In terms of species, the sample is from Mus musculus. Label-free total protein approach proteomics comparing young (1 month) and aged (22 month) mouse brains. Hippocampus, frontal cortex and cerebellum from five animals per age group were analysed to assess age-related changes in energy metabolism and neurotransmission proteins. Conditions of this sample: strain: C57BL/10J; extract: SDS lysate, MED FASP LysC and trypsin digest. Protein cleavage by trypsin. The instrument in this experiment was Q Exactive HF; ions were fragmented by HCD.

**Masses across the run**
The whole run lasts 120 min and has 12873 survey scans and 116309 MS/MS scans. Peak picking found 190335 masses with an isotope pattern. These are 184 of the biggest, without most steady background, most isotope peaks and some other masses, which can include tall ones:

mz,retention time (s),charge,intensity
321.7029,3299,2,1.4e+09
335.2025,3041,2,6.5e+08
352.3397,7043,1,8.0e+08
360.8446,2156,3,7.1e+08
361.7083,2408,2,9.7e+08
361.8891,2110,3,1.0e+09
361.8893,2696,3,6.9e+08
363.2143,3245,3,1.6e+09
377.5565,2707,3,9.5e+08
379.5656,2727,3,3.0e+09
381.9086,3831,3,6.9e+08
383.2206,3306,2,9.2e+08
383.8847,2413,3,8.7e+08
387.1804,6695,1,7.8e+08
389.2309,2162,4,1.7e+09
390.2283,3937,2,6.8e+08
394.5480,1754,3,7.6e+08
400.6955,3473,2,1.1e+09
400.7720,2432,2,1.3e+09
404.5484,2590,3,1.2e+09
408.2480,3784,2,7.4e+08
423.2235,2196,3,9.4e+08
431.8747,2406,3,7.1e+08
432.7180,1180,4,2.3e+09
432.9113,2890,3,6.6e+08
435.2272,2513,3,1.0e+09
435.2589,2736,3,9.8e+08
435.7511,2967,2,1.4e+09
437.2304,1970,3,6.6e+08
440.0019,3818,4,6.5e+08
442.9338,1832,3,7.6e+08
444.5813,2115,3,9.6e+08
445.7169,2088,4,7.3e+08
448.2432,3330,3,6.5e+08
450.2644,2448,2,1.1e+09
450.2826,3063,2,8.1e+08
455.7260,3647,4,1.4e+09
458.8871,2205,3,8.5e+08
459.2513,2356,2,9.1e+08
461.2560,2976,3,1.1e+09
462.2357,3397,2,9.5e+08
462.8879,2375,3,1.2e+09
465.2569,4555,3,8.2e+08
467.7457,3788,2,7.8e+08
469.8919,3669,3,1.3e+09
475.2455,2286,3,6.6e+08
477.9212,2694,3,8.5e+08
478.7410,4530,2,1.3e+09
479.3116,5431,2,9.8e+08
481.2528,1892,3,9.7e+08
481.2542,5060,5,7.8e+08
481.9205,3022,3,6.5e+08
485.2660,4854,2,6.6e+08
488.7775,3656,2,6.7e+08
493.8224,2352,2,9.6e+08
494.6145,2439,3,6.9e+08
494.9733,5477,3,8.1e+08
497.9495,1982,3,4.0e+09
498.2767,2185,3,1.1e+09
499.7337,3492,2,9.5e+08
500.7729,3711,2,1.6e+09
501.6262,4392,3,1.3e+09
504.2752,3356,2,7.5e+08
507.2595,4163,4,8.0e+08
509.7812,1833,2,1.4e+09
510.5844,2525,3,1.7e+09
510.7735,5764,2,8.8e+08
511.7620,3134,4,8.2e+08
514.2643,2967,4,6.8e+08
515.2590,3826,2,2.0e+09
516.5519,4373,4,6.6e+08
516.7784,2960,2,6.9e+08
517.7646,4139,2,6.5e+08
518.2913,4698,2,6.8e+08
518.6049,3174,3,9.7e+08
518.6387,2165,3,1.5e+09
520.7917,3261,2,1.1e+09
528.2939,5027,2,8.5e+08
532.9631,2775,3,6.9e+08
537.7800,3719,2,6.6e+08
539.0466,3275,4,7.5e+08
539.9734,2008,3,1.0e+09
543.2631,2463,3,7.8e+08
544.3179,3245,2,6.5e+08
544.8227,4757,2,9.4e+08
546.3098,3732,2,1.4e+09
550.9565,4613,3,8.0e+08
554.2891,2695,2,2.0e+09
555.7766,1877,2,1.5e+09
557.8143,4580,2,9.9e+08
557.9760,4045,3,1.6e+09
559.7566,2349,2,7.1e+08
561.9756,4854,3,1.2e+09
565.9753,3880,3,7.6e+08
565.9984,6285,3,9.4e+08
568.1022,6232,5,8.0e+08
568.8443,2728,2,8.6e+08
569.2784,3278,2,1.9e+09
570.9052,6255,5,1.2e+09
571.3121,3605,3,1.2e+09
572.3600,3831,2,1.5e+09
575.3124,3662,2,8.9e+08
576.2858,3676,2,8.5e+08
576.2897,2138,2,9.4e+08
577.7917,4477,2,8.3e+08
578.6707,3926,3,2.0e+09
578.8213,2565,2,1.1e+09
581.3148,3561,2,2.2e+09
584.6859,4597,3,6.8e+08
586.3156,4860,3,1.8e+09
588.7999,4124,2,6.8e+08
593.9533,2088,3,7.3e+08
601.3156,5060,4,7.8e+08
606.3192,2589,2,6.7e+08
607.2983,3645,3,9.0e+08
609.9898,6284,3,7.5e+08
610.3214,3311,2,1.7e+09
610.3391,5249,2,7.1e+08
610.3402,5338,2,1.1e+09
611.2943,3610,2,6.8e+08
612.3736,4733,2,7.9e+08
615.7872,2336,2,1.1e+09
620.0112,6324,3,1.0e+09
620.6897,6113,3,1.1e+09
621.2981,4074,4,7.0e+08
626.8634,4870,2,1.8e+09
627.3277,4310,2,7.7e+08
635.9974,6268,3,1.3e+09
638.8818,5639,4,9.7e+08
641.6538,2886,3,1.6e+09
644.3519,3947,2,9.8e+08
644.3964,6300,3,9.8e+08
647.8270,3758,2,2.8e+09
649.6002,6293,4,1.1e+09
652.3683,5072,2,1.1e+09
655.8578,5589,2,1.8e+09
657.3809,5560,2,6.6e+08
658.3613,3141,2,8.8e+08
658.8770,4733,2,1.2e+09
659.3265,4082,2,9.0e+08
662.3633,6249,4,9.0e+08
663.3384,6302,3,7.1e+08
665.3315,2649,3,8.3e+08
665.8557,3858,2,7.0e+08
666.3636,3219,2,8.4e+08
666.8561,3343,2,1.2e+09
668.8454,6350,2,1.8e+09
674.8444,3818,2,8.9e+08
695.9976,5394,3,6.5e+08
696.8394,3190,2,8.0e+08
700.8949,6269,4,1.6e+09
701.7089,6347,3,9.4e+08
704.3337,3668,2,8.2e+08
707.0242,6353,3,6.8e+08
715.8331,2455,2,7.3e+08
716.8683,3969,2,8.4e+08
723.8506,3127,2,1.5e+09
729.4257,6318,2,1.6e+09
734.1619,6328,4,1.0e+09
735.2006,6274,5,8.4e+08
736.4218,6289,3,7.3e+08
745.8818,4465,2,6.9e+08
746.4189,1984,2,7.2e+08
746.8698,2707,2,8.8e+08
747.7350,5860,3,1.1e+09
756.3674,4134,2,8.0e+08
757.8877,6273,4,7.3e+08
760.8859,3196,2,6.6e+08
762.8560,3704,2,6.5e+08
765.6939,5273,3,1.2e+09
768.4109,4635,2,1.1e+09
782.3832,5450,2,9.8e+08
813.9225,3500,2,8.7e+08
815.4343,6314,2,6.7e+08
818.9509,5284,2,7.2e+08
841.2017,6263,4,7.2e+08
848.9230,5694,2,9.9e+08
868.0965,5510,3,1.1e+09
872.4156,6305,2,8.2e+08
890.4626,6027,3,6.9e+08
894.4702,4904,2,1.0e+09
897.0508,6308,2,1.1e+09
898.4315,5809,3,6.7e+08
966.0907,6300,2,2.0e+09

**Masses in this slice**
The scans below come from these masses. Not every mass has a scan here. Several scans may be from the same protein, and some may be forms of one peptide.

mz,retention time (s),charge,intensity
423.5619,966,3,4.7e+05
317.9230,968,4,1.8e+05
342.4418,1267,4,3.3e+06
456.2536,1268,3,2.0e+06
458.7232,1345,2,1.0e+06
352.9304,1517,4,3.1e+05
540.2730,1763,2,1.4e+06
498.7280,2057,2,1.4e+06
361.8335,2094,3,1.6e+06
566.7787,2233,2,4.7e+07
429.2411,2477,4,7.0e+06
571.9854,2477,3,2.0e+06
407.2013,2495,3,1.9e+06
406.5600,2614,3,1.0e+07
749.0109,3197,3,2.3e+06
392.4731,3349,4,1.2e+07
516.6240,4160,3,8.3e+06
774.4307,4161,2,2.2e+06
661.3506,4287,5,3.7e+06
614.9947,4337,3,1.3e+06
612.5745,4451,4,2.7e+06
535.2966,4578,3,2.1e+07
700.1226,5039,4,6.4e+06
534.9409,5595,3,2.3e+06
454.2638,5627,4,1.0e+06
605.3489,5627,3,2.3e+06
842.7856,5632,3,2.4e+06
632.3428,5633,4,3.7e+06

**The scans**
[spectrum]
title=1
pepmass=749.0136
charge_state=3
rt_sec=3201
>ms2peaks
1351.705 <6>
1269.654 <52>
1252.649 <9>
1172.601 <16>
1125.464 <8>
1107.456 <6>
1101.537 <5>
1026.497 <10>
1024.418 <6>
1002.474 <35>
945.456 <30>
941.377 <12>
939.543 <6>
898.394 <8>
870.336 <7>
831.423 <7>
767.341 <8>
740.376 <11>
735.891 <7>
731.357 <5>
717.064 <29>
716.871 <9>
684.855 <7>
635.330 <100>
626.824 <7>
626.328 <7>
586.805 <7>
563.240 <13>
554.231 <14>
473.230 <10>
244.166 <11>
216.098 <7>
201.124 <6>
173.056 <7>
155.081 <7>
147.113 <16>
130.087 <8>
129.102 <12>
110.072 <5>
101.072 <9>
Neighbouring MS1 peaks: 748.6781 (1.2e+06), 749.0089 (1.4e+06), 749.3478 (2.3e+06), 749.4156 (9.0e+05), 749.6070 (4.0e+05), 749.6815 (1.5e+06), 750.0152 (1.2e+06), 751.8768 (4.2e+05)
Fragment ions:
H immonium 110.072
y1-H2O 129.102
y1-NH3 130.087
y1 147.113
y9^2 473.230
b11-H2O^2 563.240
b7 767.341
b8 870.336
b9 941.377
y9 945.456
y10 1002.474
b10-H2O 1024.418
y11 1101.537
b11-H2O 1125.464
Proposed sequence: DAEHNTVCATTVGPVGEASEEK as its M+1 isotope
How sure: 0.90

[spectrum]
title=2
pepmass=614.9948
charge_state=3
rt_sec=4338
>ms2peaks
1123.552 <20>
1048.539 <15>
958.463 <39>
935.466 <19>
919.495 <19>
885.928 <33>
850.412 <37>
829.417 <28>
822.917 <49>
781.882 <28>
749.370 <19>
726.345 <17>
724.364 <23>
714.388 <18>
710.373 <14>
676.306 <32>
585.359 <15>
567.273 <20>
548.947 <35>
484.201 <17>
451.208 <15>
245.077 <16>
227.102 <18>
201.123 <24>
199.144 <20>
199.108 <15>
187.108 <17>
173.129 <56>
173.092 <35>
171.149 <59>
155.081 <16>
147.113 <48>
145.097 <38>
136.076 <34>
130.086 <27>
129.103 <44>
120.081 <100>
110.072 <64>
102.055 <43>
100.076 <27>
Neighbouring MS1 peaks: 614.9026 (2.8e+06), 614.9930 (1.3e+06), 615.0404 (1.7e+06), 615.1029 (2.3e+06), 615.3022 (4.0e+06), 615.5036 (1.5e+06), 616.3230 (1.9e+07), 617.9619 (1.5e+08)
Fragment ions:
E immonium 102.055
y1-H2O 129.103
y1-NH3 130.086
y1 147.113
a2 171.149
b2 199.144
y2-NH3 201.123
internal PEEQ 484.201
y14^3 548.947
y14^2 822.917
y8 919.495
y9 1048.539
Proposed sequence: VVPEEQLEAETMRIAK
How sure: 0.90

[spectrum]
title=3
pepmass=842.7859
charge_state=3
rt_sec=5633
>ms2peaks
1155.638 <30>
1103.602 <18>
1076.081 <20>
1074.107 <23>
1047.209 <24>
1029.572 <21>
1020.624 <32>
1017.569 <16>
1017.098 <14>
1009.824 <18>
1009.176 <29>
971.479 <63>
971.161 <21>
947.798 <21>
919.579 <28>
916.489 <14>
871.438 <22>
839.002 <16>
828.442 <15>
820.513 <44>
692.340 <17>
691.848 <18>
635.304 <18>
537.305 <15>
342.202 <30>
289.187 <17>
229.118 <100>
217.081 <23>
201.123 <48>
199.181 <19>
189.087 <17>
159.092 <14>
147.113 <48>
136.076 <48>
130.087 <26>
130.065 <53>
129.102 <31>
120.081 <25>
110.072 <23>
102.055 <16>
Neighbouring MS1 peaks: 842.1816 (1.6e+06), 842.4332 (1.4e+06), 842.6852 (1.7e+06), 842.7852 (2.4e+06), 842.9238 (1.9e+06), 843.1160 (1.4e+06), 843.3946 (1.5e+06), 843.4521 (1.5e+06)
Fragment ions:
E immonium 102.055
F immonium 120.081
y1-H2O 129.102
y1-NH3 130.087
Y immonium 136.076
y1 147.113
a2 189.087
b2 217.081
y7 820.513
y15^2 839.002
y8 919.579
y18^2 1017.098
y9 1020.624
y19^2 1074.107
y20^2 1155.638
Proposed sequence: SEYNDQLTRATNLTVSAVRFLK
How sure: 0.90

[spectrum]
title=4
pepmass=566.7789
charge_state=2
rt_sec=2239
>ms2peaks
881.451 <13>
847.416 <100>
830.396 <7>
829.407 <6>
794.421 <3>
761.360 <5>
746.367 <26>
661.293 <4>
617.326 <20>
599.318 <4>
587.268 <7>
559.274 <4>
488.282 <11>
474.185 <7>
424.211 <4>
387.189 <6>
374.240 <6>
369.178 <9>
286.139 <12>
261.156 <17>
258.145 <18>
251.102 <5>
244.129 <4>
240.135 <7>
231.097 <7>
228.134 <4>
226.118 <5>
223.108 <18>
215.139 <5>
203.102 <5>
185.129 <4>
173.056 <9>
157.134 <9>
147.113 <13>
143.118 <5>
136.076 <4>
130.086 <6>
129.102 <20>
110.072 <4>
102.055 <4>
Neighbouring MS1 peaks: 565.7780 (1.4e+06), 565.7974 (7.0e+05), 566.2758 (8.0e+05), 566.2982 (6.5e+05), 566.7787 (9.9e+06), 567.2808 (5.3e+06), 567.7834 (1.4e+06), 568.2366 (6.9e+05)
Fragment ions:
E immonium 102.055
y1-H2O 129.102
y1-NH3 130.086
y1 147.113
b2-H2O 240.135
b2 258.145
b3-H2O 369.178
b3 387.189
a5 559.274
b5 587.268
y7 746.367
Proposed sequence: KEEAEAEAQK
How sure: 0.70
Runners-up: something else, probability 0.30

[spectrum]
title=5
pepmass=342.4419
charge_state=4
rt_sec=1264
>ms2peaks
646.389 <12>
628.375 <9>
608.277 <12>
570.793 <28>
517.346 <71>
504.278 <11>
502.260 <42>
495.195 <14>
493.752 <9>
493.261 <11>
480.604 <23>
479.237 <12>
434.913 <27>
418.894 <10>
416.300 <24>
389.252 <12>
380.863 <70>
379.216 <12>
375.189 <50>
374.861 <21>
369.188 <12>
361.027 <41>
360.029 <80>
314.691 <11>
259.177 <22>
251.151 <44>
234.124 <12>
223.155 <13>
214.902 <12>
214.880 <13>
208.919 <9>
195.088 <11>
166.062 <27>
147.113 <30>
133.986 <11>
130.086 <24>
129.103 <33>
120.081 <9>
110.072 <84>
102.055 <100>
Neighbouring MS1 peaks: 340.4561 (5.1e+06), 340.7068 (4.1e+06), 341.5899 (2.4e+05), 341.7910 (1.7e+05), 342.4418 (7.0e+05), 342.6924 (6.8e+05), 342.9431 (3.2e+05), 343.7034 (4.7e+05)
Fragment ions:
E immonium 102.055
H immonium 110.072
y1-H2O 129.103
y1-NH3 130.086
y1 147.113
internal HG 195.088
internal IH-CO 223.155
internal IH 251.151
y4^2 259.177
y5-H2O^2 314.691
y6-H2O^2 379.216
y10^3 380.863
y3 416.300
y9-H2O^2 493.261
y9-NH3^2 493.752
y9^2 502.260
y4 517.346
y10^2 570.793
y5-H2O 628.375
y5 646.389
Proposed sequence: LIHGGNEETLRK
How sure: 0.99

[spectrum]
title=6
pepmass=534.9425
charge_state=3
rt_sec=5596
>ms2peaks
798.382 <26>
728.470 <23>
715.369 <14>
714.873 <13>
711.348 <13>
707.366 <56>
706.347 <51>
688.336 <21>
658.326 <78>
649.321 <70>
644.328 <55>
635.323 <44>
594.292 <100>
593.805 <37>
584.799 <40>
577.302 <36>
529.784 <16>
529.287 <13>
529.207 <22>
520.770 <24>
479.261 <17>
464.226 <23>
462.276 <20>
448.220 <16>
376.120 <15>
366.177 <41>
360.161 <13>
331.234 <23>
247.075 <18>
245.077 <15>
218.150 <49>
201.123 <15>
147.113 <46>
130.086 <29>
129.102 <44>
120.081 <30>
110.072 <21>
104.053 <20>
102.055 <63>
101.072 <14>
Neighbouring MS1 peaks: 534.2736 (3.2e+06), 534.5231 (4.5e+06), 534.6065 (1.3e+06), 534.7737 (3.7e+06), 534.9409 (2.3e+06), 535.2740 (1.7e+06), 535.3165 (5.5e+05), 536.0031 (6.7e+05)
Fragment ions:
H immonium 110.072
F immonium 120.081
y1-H2O 129.102
y1-NH3 130.086
y1 147.113
a2 201.123
b3 366.177
y8^2 448.220
b4 479.261
b5 594.292
b6 707.366
y6 711.348
y7 798.382
Proposed sequence: DIHLDLPSTNFVCK as its M+1 isotope
How sure: 0.99

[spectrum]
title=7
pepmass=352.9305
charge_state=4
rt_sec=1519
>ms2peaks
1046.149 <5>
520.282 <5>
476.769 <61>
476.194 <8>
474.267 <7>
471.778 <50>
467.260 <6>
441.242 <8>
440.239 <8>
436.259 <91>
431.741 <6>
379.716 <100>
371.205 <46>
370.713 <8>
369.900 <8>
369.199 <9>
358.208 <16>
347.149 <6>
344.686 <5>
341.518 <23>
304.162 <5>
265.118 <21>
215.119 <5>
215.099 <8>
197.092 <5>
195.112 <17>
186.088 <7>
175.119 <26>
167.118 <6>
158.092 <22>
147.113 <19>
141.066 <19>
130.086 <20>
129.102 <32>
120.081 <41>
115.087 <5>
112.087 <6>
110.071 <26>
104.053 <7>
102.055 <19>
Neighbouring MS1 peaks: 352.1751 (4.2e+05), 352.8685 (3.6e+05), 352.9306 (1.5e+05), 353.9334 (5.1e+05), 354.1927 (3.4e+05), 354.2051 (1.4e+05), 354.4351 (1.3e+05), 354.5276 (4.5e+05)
Fragment ions: no assignments
Proposed sequence: no reliable match

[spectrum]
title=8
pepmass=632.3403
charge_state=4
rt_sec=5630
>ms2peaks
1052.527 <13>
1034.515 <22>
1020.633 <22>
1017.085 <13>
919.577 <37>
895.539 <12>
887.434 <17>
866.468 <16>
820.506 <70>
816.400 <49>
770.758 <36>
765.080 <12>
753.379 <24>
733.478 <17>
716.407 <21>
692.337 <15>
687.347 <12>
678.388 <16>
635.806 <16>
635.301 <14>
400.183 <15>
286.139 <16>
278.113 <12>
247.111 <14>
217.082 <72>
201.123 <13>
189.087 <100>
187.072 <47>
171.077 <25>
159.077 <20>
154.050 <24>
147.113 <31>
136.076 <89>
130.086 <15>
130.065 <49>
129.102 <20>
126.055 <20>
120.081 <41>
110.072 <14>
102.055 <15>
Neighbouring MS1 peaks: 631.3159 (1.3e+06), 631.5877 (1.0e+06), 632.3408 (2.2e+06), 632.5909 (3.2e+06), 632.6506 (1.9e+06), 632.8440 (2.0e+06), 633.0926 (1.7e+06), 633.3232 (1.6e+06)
The same neutral mass as scan 3, in a different charge state and at about the same time. Shared peaks include scan 3's b2, y1, y7, y8, y9 and y18^2.
Fragment ions:
E immonium 102.055
F immonium 120.081
y1-H2O 129.102
y1-NH3 130.086
Y immonium 136.076
y1 147.113
internal SA 159.077
a2 189.087
internal TV 201.123
b2 217.082
internal YN 278.113
y18^3 678.388
y19^3 716.407
y6 733.478
y20^3 770.758
y7 820.506
y16^2 895.539
y8 919.577
y18^2 1017.085
y9 1020.633
Proposed sequence: SEYNDQLTRATNLTVSAVRFLK
How sure: 0.90
Apparently also in the isolation window: GEVFSVLEFAPSNHSFK (3+, m/z 632.32): b2 187.072, b3 286.139, y7 816.400, y8 887.434, y9 1034.515

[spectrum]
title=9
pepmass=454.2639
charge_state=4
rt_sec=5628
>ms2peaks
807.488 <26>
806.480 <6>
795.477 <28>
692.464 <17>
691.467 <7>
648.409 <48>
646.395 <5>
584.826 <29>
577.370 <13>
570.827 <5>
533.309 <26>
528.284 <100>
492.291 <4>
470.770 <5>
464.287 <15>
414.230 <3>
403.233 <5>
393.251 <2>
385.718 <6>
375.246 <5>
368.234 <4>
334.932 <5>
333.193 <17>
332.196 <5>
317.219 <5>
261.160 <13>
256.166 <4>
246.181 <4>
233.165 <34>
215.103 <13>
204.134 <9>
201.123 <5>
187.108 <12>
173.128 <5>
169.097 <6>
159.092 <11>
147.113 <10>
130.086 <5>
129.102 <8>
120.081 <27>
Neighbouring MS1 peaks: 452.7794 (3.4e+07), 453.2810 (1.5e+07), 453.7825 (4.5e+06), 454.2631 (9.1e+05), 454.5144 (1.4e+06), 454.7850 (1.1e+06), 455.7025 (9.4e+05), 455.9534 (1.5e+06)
Fragment ions:
y1-H2O 129.102
y1-NH3 130.086
y1 147.113
W immonium 159.092
y2 333.193
b7^2 385.718
b8^2 414.230
b9^2 470.770
b10^2 528.284
y4 533.309
b11^2 584.826
y5 646.395
Proposed sequence: ARGTRLDGLDLISIWK
How sure: 0.99

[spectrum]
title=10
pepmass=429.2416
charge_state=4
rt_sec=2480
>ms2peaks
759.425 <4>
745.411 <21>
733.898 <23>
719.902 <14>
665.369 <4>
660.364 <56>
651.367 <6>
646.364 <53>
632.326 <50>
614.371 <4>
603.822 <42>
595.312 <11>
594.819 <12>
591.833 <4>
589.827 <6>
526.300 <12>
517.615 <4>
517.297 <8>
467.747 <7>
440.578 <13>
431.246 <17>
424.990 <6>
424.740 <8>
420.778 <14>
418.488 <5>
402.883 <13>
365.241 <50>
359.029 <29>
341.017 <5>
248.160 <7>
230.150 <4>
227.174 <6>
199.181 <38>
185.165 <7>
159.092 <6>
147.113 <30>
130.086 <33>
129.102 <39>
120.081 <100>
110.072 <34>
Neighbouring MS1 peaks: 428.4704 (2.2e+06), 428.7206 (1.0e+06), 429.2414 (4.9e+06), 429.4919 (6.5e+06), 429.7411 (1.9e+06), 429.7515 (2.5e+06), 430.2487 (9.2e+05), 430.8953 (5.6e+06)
Fragment ions:
H immonium 110.072
F immonium 120.081
y1-H2O 129.102
y1-NH3 130.086
y1 147.113
y2-H2O 230.150
y2 248.160
b11^3 402.883
precursor-H2O^4 424.740
precursor-H2O^4+i 424.990
b12^3 440.578
b8-NH3^2 467.747
y14^3 526.300
b11-H2O^2 594.819
b11-NH3^2 595.312
b11^2 603.822
b12^2 660.364
b13^2 733.898
Proposed sequence: HGRTETIRPASIFTK
How sure: 0.90

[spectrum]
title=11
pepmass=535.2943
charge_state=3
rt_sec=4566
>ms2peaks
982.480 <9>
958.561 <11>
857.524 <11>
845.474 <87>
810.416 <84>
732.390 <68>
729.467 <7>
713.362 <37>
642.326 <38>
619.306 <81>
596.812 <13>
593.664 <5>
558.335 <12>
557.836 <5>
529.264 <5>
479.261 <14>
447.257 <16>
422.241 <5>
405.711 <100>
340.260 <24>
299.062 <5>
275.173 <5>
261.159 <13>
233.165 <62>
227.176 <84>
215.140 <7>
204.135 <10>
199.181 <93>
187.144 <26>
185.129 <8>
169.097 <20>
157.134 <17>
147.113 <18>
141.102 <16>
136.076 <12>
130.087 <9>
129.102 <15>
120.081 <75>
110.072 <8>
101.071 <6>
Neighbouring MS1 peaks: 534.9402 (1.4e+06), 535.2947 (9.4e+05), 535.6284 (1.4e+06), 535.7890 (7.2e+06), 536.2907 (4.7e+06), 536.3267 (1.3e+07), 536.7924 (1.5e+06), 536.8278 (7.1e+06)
Fragment ions:
Q immonium 101.071
y1-H2O 129.102
y1-NH3 130.087
Y immonium 136.076
y1 147.113
a2 157.134
b2 185.129
y10^2 596.812
y8 982.480
Proposed sequence: AILNPLCQVDYRAK
How sure: 0.90
Apparently also in the isolation window: LFPAYGFGAK (2+, m/z 535.79): b2 261.159, y3 275.173, y4 422.241, y5 479.261, y6 642.326, y7 713.362, y8 810.416

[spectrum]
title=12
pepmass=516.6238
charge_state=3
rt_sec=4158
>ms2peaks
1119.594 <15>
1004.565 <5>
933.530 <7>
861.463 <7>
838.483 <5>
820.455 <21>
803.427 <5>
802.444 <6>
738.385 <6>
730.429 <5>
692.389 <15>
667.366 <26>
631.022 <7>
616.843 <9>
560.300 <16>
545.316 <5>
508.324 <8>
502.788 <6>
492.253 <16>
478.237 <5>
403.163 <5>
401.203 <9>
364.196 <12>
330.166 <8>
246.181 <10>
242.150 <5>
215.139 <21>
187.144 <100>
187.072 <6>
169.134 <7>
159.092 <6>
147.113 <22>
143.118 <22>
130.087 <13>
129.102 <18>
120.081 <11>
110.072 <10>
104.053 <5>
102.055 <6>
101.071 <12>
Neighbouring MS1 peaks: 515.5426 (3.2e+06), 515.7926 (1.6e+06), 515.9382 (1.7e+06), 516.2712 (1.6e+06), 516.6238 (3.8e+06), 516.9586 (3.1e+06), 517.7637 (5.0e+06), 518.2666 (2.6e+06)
Fragment ions:
Q immonium 101.071
F immonium 120.081
y1-H2O 129.102
y1-NH3 130.087
y1 147.113
internal DA 187.072
a2 187.144
b2 215.139
internal IQ 242.150
internal TID 330.166
internal TIDA 401.203
y9^2 502.788
y5 545.316
y10^2 560.300
y11^2 616.843
y12^2 667.366
y6 692.389
y8 933.530
y9 1004.565
y10 1119.594
Proposed sequence: TLTIDAIQFQRGGK
How sure: 0.99

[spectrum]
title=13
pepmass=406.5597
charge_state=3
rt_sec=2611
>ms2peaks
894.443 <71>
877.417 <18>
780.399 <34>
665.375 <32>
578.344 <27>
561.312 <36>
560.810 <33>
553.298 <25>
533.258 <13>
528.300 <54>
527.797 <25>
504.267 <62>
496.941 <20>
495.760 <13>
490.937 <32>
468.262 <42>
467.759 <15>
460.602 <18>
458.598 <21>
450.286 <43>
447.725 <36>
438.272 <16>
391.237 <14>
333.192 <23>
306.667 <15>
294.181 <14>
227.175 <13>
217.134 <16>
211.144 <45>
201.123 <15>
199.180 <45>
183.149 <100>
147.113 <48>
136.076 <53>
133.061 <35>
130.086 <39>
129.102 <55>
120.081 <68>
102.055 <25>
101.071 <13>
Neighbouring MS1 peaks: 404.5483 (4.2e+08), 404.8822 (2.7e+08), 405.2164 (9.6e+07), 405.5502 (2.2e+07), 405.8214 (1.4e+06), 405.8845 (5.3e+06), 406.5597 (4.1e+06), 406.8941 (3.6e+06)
Fragment ions:
Q immonium 101.071
F immonium 120.081
y1-H2O 129.102
y1-NH3 130.086
y1 147.113
a2 183.149
internal LL-CO 199.180
b2 211.144
y3-NH3^2 217.134
internal LL 227.175
y5^2 333.192
b4 438.272
y7^2 447.725
y3 450.286
y8-NH3^2 495.760
y8^2 504.267
b5 553.298
y9^2 560.810
y4-NH3 561.312
y4 578.344
y5 665.375
y6 780.399
y7-NH3 877.417
y7 894.443
Proposed sequence: PLLNDSQFRK
How sure: 0.99

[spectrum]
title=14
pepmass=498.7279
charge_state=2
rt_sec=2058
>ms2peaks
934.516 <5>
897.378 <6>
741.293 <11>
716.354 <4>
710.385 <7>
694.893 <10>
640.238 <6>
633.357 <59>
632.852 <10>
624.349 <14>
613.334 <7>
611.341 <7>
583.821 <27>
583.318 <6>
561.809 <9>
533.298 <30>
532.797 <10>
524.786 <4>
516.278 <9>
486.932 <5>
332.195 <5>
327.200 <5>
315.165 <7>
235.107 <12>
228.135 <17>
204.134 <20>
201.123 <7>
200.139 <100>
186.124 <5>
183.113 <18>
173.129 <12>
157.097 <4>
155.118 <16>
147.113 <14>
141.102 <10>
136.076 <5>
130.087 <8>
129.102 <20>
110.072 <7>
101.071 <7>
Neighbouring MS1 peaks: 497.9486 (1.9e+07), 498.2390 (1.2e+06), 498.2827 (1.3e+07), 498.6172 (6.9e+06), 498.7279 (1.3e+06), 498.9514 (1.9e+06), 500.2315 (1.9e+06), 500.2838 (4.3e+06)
Fragment ions:
a2 129.102
y1-NH3 130.087
y1 147.113
b2 157.097
y6 640.238
y7 741.293
y9 897.378
Proposed sequence: VGVTGSMCDK
How sure: 0.90
Apparently also in the isolation window: NIVTPRTPPPSQGK (3+, m/z 497.95): y2 204.134, b2 228.135, y3 332.195, y5 516.278, y6 613.334, y7 710.385

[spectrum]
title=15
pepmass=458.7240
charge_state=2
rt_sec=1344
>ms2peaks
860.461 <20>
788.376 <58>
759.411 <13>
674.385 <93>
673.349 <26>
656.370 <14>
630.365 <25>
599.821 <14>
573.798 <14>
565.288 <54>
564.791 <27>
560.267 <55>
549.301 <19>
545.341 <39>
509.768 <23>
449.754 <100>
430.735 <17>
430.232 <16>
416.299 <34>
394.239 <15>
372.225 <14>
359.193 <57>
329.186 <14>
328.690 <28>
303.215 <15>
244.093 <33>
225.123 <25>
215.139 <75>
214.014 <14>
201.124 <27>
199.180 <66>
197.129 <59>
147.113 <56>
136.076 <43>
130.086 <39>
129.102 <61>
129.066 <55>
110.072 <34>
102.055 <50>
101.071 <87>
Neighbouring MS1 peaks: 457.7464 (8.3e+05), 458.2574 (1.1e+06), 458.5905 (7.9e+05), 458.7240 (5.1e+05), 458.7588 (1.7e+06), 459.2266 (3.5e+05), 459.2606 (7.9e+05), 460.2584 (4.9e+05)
Fragment ions: no assignments
Proposed sequence: unknown

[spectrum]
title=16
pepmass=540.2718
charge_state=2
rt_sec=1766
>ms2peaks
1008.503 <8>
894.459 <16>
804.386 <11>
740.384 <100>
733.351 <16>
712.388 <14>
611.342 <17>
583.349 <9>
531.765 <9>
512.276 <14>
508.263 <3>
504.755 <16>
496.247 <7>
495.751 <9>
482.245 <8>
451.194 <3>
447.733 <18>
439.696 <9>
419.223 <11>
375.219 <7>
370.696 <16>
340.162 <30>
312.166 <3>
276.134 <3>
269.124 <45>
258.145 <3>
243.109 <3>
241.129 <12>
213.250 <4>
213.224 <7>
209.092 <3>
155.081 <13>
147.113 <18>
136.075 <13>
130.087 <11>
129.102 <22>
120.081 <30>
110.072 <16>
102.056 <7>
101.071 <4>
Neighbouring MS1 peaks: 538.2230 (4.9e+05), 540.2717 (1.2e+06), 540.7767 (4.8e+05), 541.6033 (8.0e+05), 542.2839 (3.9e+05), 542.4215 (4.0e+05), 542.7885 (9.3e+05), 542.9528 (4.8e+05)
Fragment ions: no assignments
Proposed sequence: unknown

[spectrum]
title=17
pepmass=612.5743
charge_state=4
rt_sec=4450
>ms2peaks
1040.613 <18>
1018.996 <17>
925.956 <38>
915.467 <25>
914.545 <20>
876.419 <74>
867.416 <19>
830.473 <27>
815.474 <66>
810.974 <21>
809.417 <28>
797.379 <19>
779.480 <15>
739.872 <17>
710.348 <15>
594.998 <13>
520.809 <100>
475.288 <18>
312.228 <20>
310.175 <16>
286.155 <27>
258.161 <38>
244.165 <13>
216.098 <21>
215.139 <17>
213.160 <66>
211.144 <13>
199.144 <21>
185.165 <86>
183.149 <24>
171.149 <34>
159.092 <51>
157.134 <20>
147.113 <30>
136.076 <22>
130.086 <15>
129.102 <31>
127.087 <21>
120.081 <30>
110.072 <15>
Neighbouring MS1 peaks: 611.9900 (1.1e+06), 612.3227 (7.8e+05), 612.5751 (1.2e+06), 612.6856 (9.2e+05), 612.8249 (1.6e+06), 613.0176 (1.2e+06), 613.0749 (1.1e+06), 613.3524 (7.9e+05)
Fragment ions:
H immonium 110.072
y1-H2O 129.102
y1-NH3 130.086
y1 147.113
W immonium 159.092
internal VV-CO 171.149
a2 185.165
internal VV 199.144
b2 213.160
internal TGG 216.098
internal VW-CO 258.161
internal VW 286.155
b3 312.228
y5 475.288
y14^2 739.872
y15^2 797.379
y17-H2O^2 867.416
y17^2 876.419
y18^2 925.956
y19^2 1018.996
Proposed sequence: IVVVWVGTN(deam)NHSHTAEQVTGGIK
How sure: 0.70
Runners-up: IVVVWVGTNN(deam)HSHTAEQVTGGIK, probability 0.15; something else, probability 0.15
Positional isomers that this scan does not fully resolve.

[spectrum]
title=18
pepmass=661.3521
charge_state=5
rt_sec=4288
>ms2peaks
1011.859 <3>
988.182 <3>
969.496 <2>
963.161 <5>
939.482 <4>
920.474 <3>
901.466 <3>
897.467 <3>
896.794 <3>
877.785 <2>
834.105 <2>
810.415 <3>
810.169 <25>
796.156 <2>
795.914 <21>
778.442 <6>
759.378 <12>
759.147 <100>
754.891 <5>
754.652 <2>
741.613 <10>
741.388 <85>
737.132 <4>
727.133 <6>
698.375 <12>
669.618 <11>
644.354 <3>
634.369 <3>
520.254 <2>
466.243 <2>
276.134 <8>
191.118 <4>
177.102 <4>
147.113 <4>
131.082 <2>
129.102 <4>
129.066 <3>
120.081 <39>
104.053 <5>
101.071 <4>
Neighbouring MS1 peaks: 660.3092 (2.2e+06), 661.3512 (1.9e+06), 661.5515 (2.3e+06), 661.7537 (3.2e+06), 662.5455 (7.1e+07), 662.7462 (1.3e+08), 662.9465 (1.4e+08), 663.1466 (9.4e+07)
Fragment ions:
Q immonium 101.071
M immonium 104.053
F immonium 120.081
y1-H2O 129.102
a2 131.082
y1 147.113
y13^2 778.442
b15^2 810.415
b9 969.496
Proposed sequence: SAMPVQQARPAQPQEQPFVSSRFLQPIHK
How sure: 0.60
Runners-up: something else, probability 0.40

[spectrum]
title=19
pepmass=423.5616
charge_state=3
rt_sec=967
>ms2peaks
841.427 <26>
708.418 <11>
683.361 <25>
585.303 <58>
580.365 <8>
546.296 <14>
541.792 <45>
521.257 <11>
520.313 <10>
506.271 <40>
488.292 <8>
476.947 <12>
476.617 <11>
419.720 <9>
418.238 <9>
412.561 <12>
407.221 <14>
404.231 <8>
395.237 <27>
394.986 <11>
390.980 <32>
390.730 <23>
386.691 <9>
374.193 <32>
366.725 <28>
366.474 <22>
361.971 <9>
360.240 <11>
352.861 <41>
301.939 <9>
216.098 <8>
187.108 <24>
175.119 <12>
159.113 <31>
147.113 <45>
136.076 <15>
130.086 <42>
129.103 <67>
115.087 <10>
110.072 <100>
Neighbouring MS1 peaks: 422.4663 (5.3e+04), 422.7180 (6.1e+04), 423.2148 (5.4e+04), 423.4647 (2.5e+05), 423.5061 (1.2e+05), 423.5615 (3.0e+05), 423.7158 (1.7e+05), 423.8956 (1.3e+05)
Fragment ions:
H immonium 110.072
y1-H2O 129.103
y1-NH3 130.086
y1 147.113
a2 159.113
b2 187.108
internal SAG 216.098
y3 360.240
y10^2 506.271
y11^2 541.792
y5 546.296
y12^2 585.303
y6 683.361
y8 841.427
Proposed sequence: VSAGLSAHADGRK
How sure: 0.99

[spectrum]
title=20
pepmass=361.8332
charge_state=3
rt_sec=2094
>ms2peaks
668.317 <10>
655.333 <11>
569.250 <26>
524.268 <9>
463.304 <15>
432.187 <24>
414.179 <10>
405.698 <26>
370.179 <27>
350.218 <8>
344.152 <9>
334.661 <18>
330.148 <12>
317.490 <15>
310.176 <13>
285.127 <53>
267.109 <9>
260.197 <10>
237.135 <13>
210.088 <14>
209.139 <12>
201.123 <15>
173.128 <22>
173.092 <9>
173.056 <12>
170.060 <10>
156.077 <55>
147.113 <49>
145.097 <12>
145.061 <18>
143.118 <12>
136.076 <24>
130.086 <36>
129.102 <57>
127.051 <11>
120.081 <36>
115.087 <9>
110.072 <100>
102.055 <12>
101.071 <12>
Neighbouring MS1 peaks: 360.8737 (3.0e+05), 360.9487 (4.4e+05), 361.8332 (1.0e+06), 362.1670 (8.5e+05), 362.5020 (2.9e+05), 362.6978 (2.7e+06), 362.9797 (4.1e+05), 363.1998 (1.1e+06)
Fragment ions:
E immonium 102.055
H immonium 110.072
F immonium 120.081
a2 145.061
internal TA-CO 145.097
y1 156.077
b2 173.056
internal TA 173.092
internal VH-CO 209.139
internal VH 237.135
y2-H2O 267.109
y4^2 285.127
y5^2 334.661
y6^2 370.179
y7^2 405.698
y3-H2O 414.179
y3 432.187
y4 569.250
y5 668.317
Proposed sequence: DGTAAVHFEH
How sure: 0.99

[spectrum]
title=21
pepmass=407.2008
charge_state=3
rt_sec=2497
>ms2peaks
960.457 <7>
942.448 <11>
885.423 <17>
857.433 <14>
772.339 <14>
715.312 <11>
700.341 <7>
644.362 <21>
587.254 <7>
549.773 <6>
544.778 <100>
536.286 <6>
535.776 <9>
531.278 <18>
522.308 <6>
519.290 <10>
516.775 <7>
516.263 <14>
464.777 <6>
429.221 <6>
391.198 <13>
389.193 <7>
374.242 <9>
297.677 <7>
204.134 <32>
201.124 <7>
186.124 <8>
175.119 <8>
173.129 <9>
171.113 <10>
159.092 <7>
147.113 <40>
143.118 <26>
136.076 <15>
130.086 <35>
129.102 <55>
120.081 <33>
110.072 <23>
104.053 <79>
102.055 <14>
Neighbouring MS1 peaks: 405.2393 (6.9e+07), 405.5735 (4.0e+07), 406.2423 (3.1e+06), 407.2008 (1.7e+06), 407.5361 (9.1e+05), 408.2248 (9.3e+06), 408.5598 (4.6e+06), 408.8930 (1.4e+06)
Fragment ions:
E immonium 102.055
M immonium 104.053
y1-H2O 129.102
y1-NH3 130.086
internal GL-CO 143.118
y1 147.113
W immonium 159.092
internal GL 171.113
y2-H2O 186.124
y2 204.134
y4 374.242
y9^2 516.263
y10-H2O^2 535.776
y10^2 544.778
Proposed sequence: MGWREGEGLGK
How sure: 0.99

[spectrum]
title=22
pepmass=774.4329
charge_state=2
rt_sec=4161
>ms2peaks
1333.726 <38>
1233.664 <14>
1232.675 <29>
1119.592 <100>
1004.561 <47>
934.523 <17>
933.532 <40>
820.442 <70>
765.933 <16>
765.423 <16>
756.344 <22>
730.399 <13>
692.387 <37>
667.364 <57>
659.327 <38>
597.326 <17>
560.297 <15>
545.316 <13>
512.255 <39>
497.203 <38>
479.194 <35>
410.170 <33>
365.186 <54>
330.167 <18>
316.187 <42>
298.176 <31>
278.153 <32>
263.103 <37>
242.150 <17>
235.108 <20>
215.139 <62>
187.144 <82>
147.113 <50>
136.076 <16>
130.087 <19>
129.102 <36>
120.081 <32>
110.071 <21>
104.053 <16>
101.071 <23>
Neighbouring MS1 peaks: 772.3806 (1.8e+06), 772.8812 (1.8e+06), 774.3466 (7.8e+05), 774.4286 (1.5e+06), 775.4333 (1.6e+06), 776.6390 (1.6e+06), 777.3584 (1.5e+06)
Same neutral mass as scan 12, in a different charge state and at about the same time. Recurring here: that scan's y1, y5, y6, y8, y9, y10, y10^2 and y12^2.
Fragment ions:
Q immonium 101.071
F immonium 120.081
y1-H2O 129.102
y1-NH3 130.087
y1 147.113
a2 187.144
b2 215.139
internal IQ 242.150
b3-H2O 298.176
b3 316.187
internal TID 330.167
y5 545.316
y10^2 560.297
b6-H2O 597.326
y12^2 667.364
y6 692.387
precursor-H2O^2 765.423
y7 820.442
y8 933.532
y9 1004.561
y10 1119.592
y11 1232.675
y12 1333.726
Proposed sequence: TLTIDAIQFQRGGK
How sure: 0.99

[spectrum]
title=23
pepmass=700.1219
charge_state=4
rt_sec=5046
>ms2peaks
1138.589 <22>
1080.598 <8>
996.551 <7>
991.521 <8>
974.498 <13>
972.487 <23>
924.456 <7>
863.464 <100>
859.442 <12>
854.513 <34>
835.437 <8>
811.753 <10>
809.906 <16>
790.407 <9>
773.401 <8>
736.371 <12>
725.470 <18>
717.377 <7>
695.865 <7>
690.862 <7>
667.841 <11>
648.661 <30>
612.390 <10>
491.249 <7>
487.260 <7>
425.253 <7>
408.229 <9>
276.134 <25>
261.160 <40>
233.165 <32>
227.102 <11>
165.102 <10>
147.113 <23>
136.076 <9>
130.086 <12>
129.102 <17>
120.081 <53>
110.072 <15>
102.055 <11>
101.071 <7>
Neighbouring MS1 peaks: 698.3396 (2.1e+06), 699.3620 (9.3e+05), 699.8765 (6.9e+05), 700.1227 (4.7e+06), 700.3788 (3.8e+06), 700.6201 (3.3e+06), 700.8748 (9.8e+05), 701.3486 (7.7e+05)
Fragment ions:
E immonium 102.055
H immonium 110.072
F immonium 120.081
y1-H2O 129.102
y1-NH3 130.086
y1 147.113
internal EP 227.102
b4-NH3 425.253
y13^3 491.249
b6 612.390
y17^3 648.661
y12^2 667.841
precursor-NH3^4 695.865
b7 725.470
y13^2 736.371
y14^2 809.906
b22^3 811.753
b23^3 835.437
b8 854.513
y15^2 859.442
y17^2 972.487
Proposed sequence: TLRAGLLEPEVFHLNPARSDTDAFK
How sure: 0.90

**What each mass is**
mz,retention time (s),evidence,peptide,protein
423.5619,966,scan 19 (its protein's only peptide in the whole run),VSAGLSAHADGRK,Epg5 (rests on one peptide)
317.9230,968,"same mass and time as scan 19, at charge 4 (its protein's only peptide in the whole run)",VSAGLSAHADGRK,Epg5 (rests on one peptide)
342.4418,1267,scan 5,LIHGGNEETLRK,Cpt2
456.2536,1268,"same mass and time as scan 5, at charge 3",LIHGGNEETLRK,Cpt2
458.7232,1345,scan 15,unlabelled,-
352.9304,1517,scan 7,unlabelled,-
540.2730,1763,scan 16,unlabelled,-
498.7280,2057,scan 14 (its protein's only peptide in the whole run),VGVTGSMCDK,Megf9 (rests on one peptide)
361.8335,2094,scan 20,DGTAAVHFEH,Cpt2
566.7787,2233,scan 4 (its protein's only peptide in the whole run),KEEAEAEAQK (uncertain),"Sgce, if the peptide is right (rests on one peptide)"
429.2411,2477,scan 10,HGRTETIRPASIFTK,Cpt2
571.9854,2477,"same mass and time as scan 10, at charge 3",HGRTETIRPASIFTK,Cpt2
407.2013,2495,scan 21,MGWREGEGLGK,Son
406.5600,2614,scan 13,PLLNDSQFRK,Cpt2
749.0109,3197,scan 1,DAEHNTVCATTVGPVGEASEEK as its M+1 isotope,Son
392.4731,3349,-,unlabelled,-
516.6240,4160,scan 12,TLTIDAIQFQRGGK,Cpt2
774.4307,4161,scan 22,TLTIDAIQFQRGGK,Cpt2
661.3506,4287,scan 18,SAMPVQQARPAQPQEQPFVSSRFLQPIHK (uncertain),"Sec23b, if the peptide is right"
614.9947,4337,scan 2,VVPEEQLEAETMRIAK,Echdc3
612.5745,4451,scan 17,IVVVWVGTN(deam)NHSHTAEQVTGGIK (site uncertain),Pafah1b3
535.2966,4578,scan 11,AILNPLCQVDYRAK,Sec23b
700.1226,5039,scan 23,TLRAGLLEPEVFHLNPARSDTDAFK,Cpt2
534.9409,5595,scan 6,DIHLDLPSTNFVCK as its M+1 isotope,Son
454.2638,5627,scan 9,ARGTRLDGLDLISIWK,Alpl
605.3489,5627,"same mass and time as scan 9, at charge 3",ARGTRLDGLDLISIWK,Alpl
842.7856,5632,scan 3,SEYNDQLTRATNLTVSAVRFLK,Cpt2
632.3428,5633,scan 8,SEYNDQLTRATNLTVSAVRFLK,Cpt2

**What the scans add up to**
- Scans 1, 6 and 21: 3 peptides of Protein SON (Son, Q9QX47). These scans cover residues 1573-1594, 1690-1703 and 2334-2344 of its 2444 residues.
- Scans 3, 5, 8, 10, 12, 13, 20, 22 and 23: 7 peptides of Carnitine O-palmitoyltransferase 2, mitochondrial (Cpt2, P52825). These scans cover residues 70-79, 143-189, 306-317, 363-372, 440-453 and 496-510 of its 658 residues.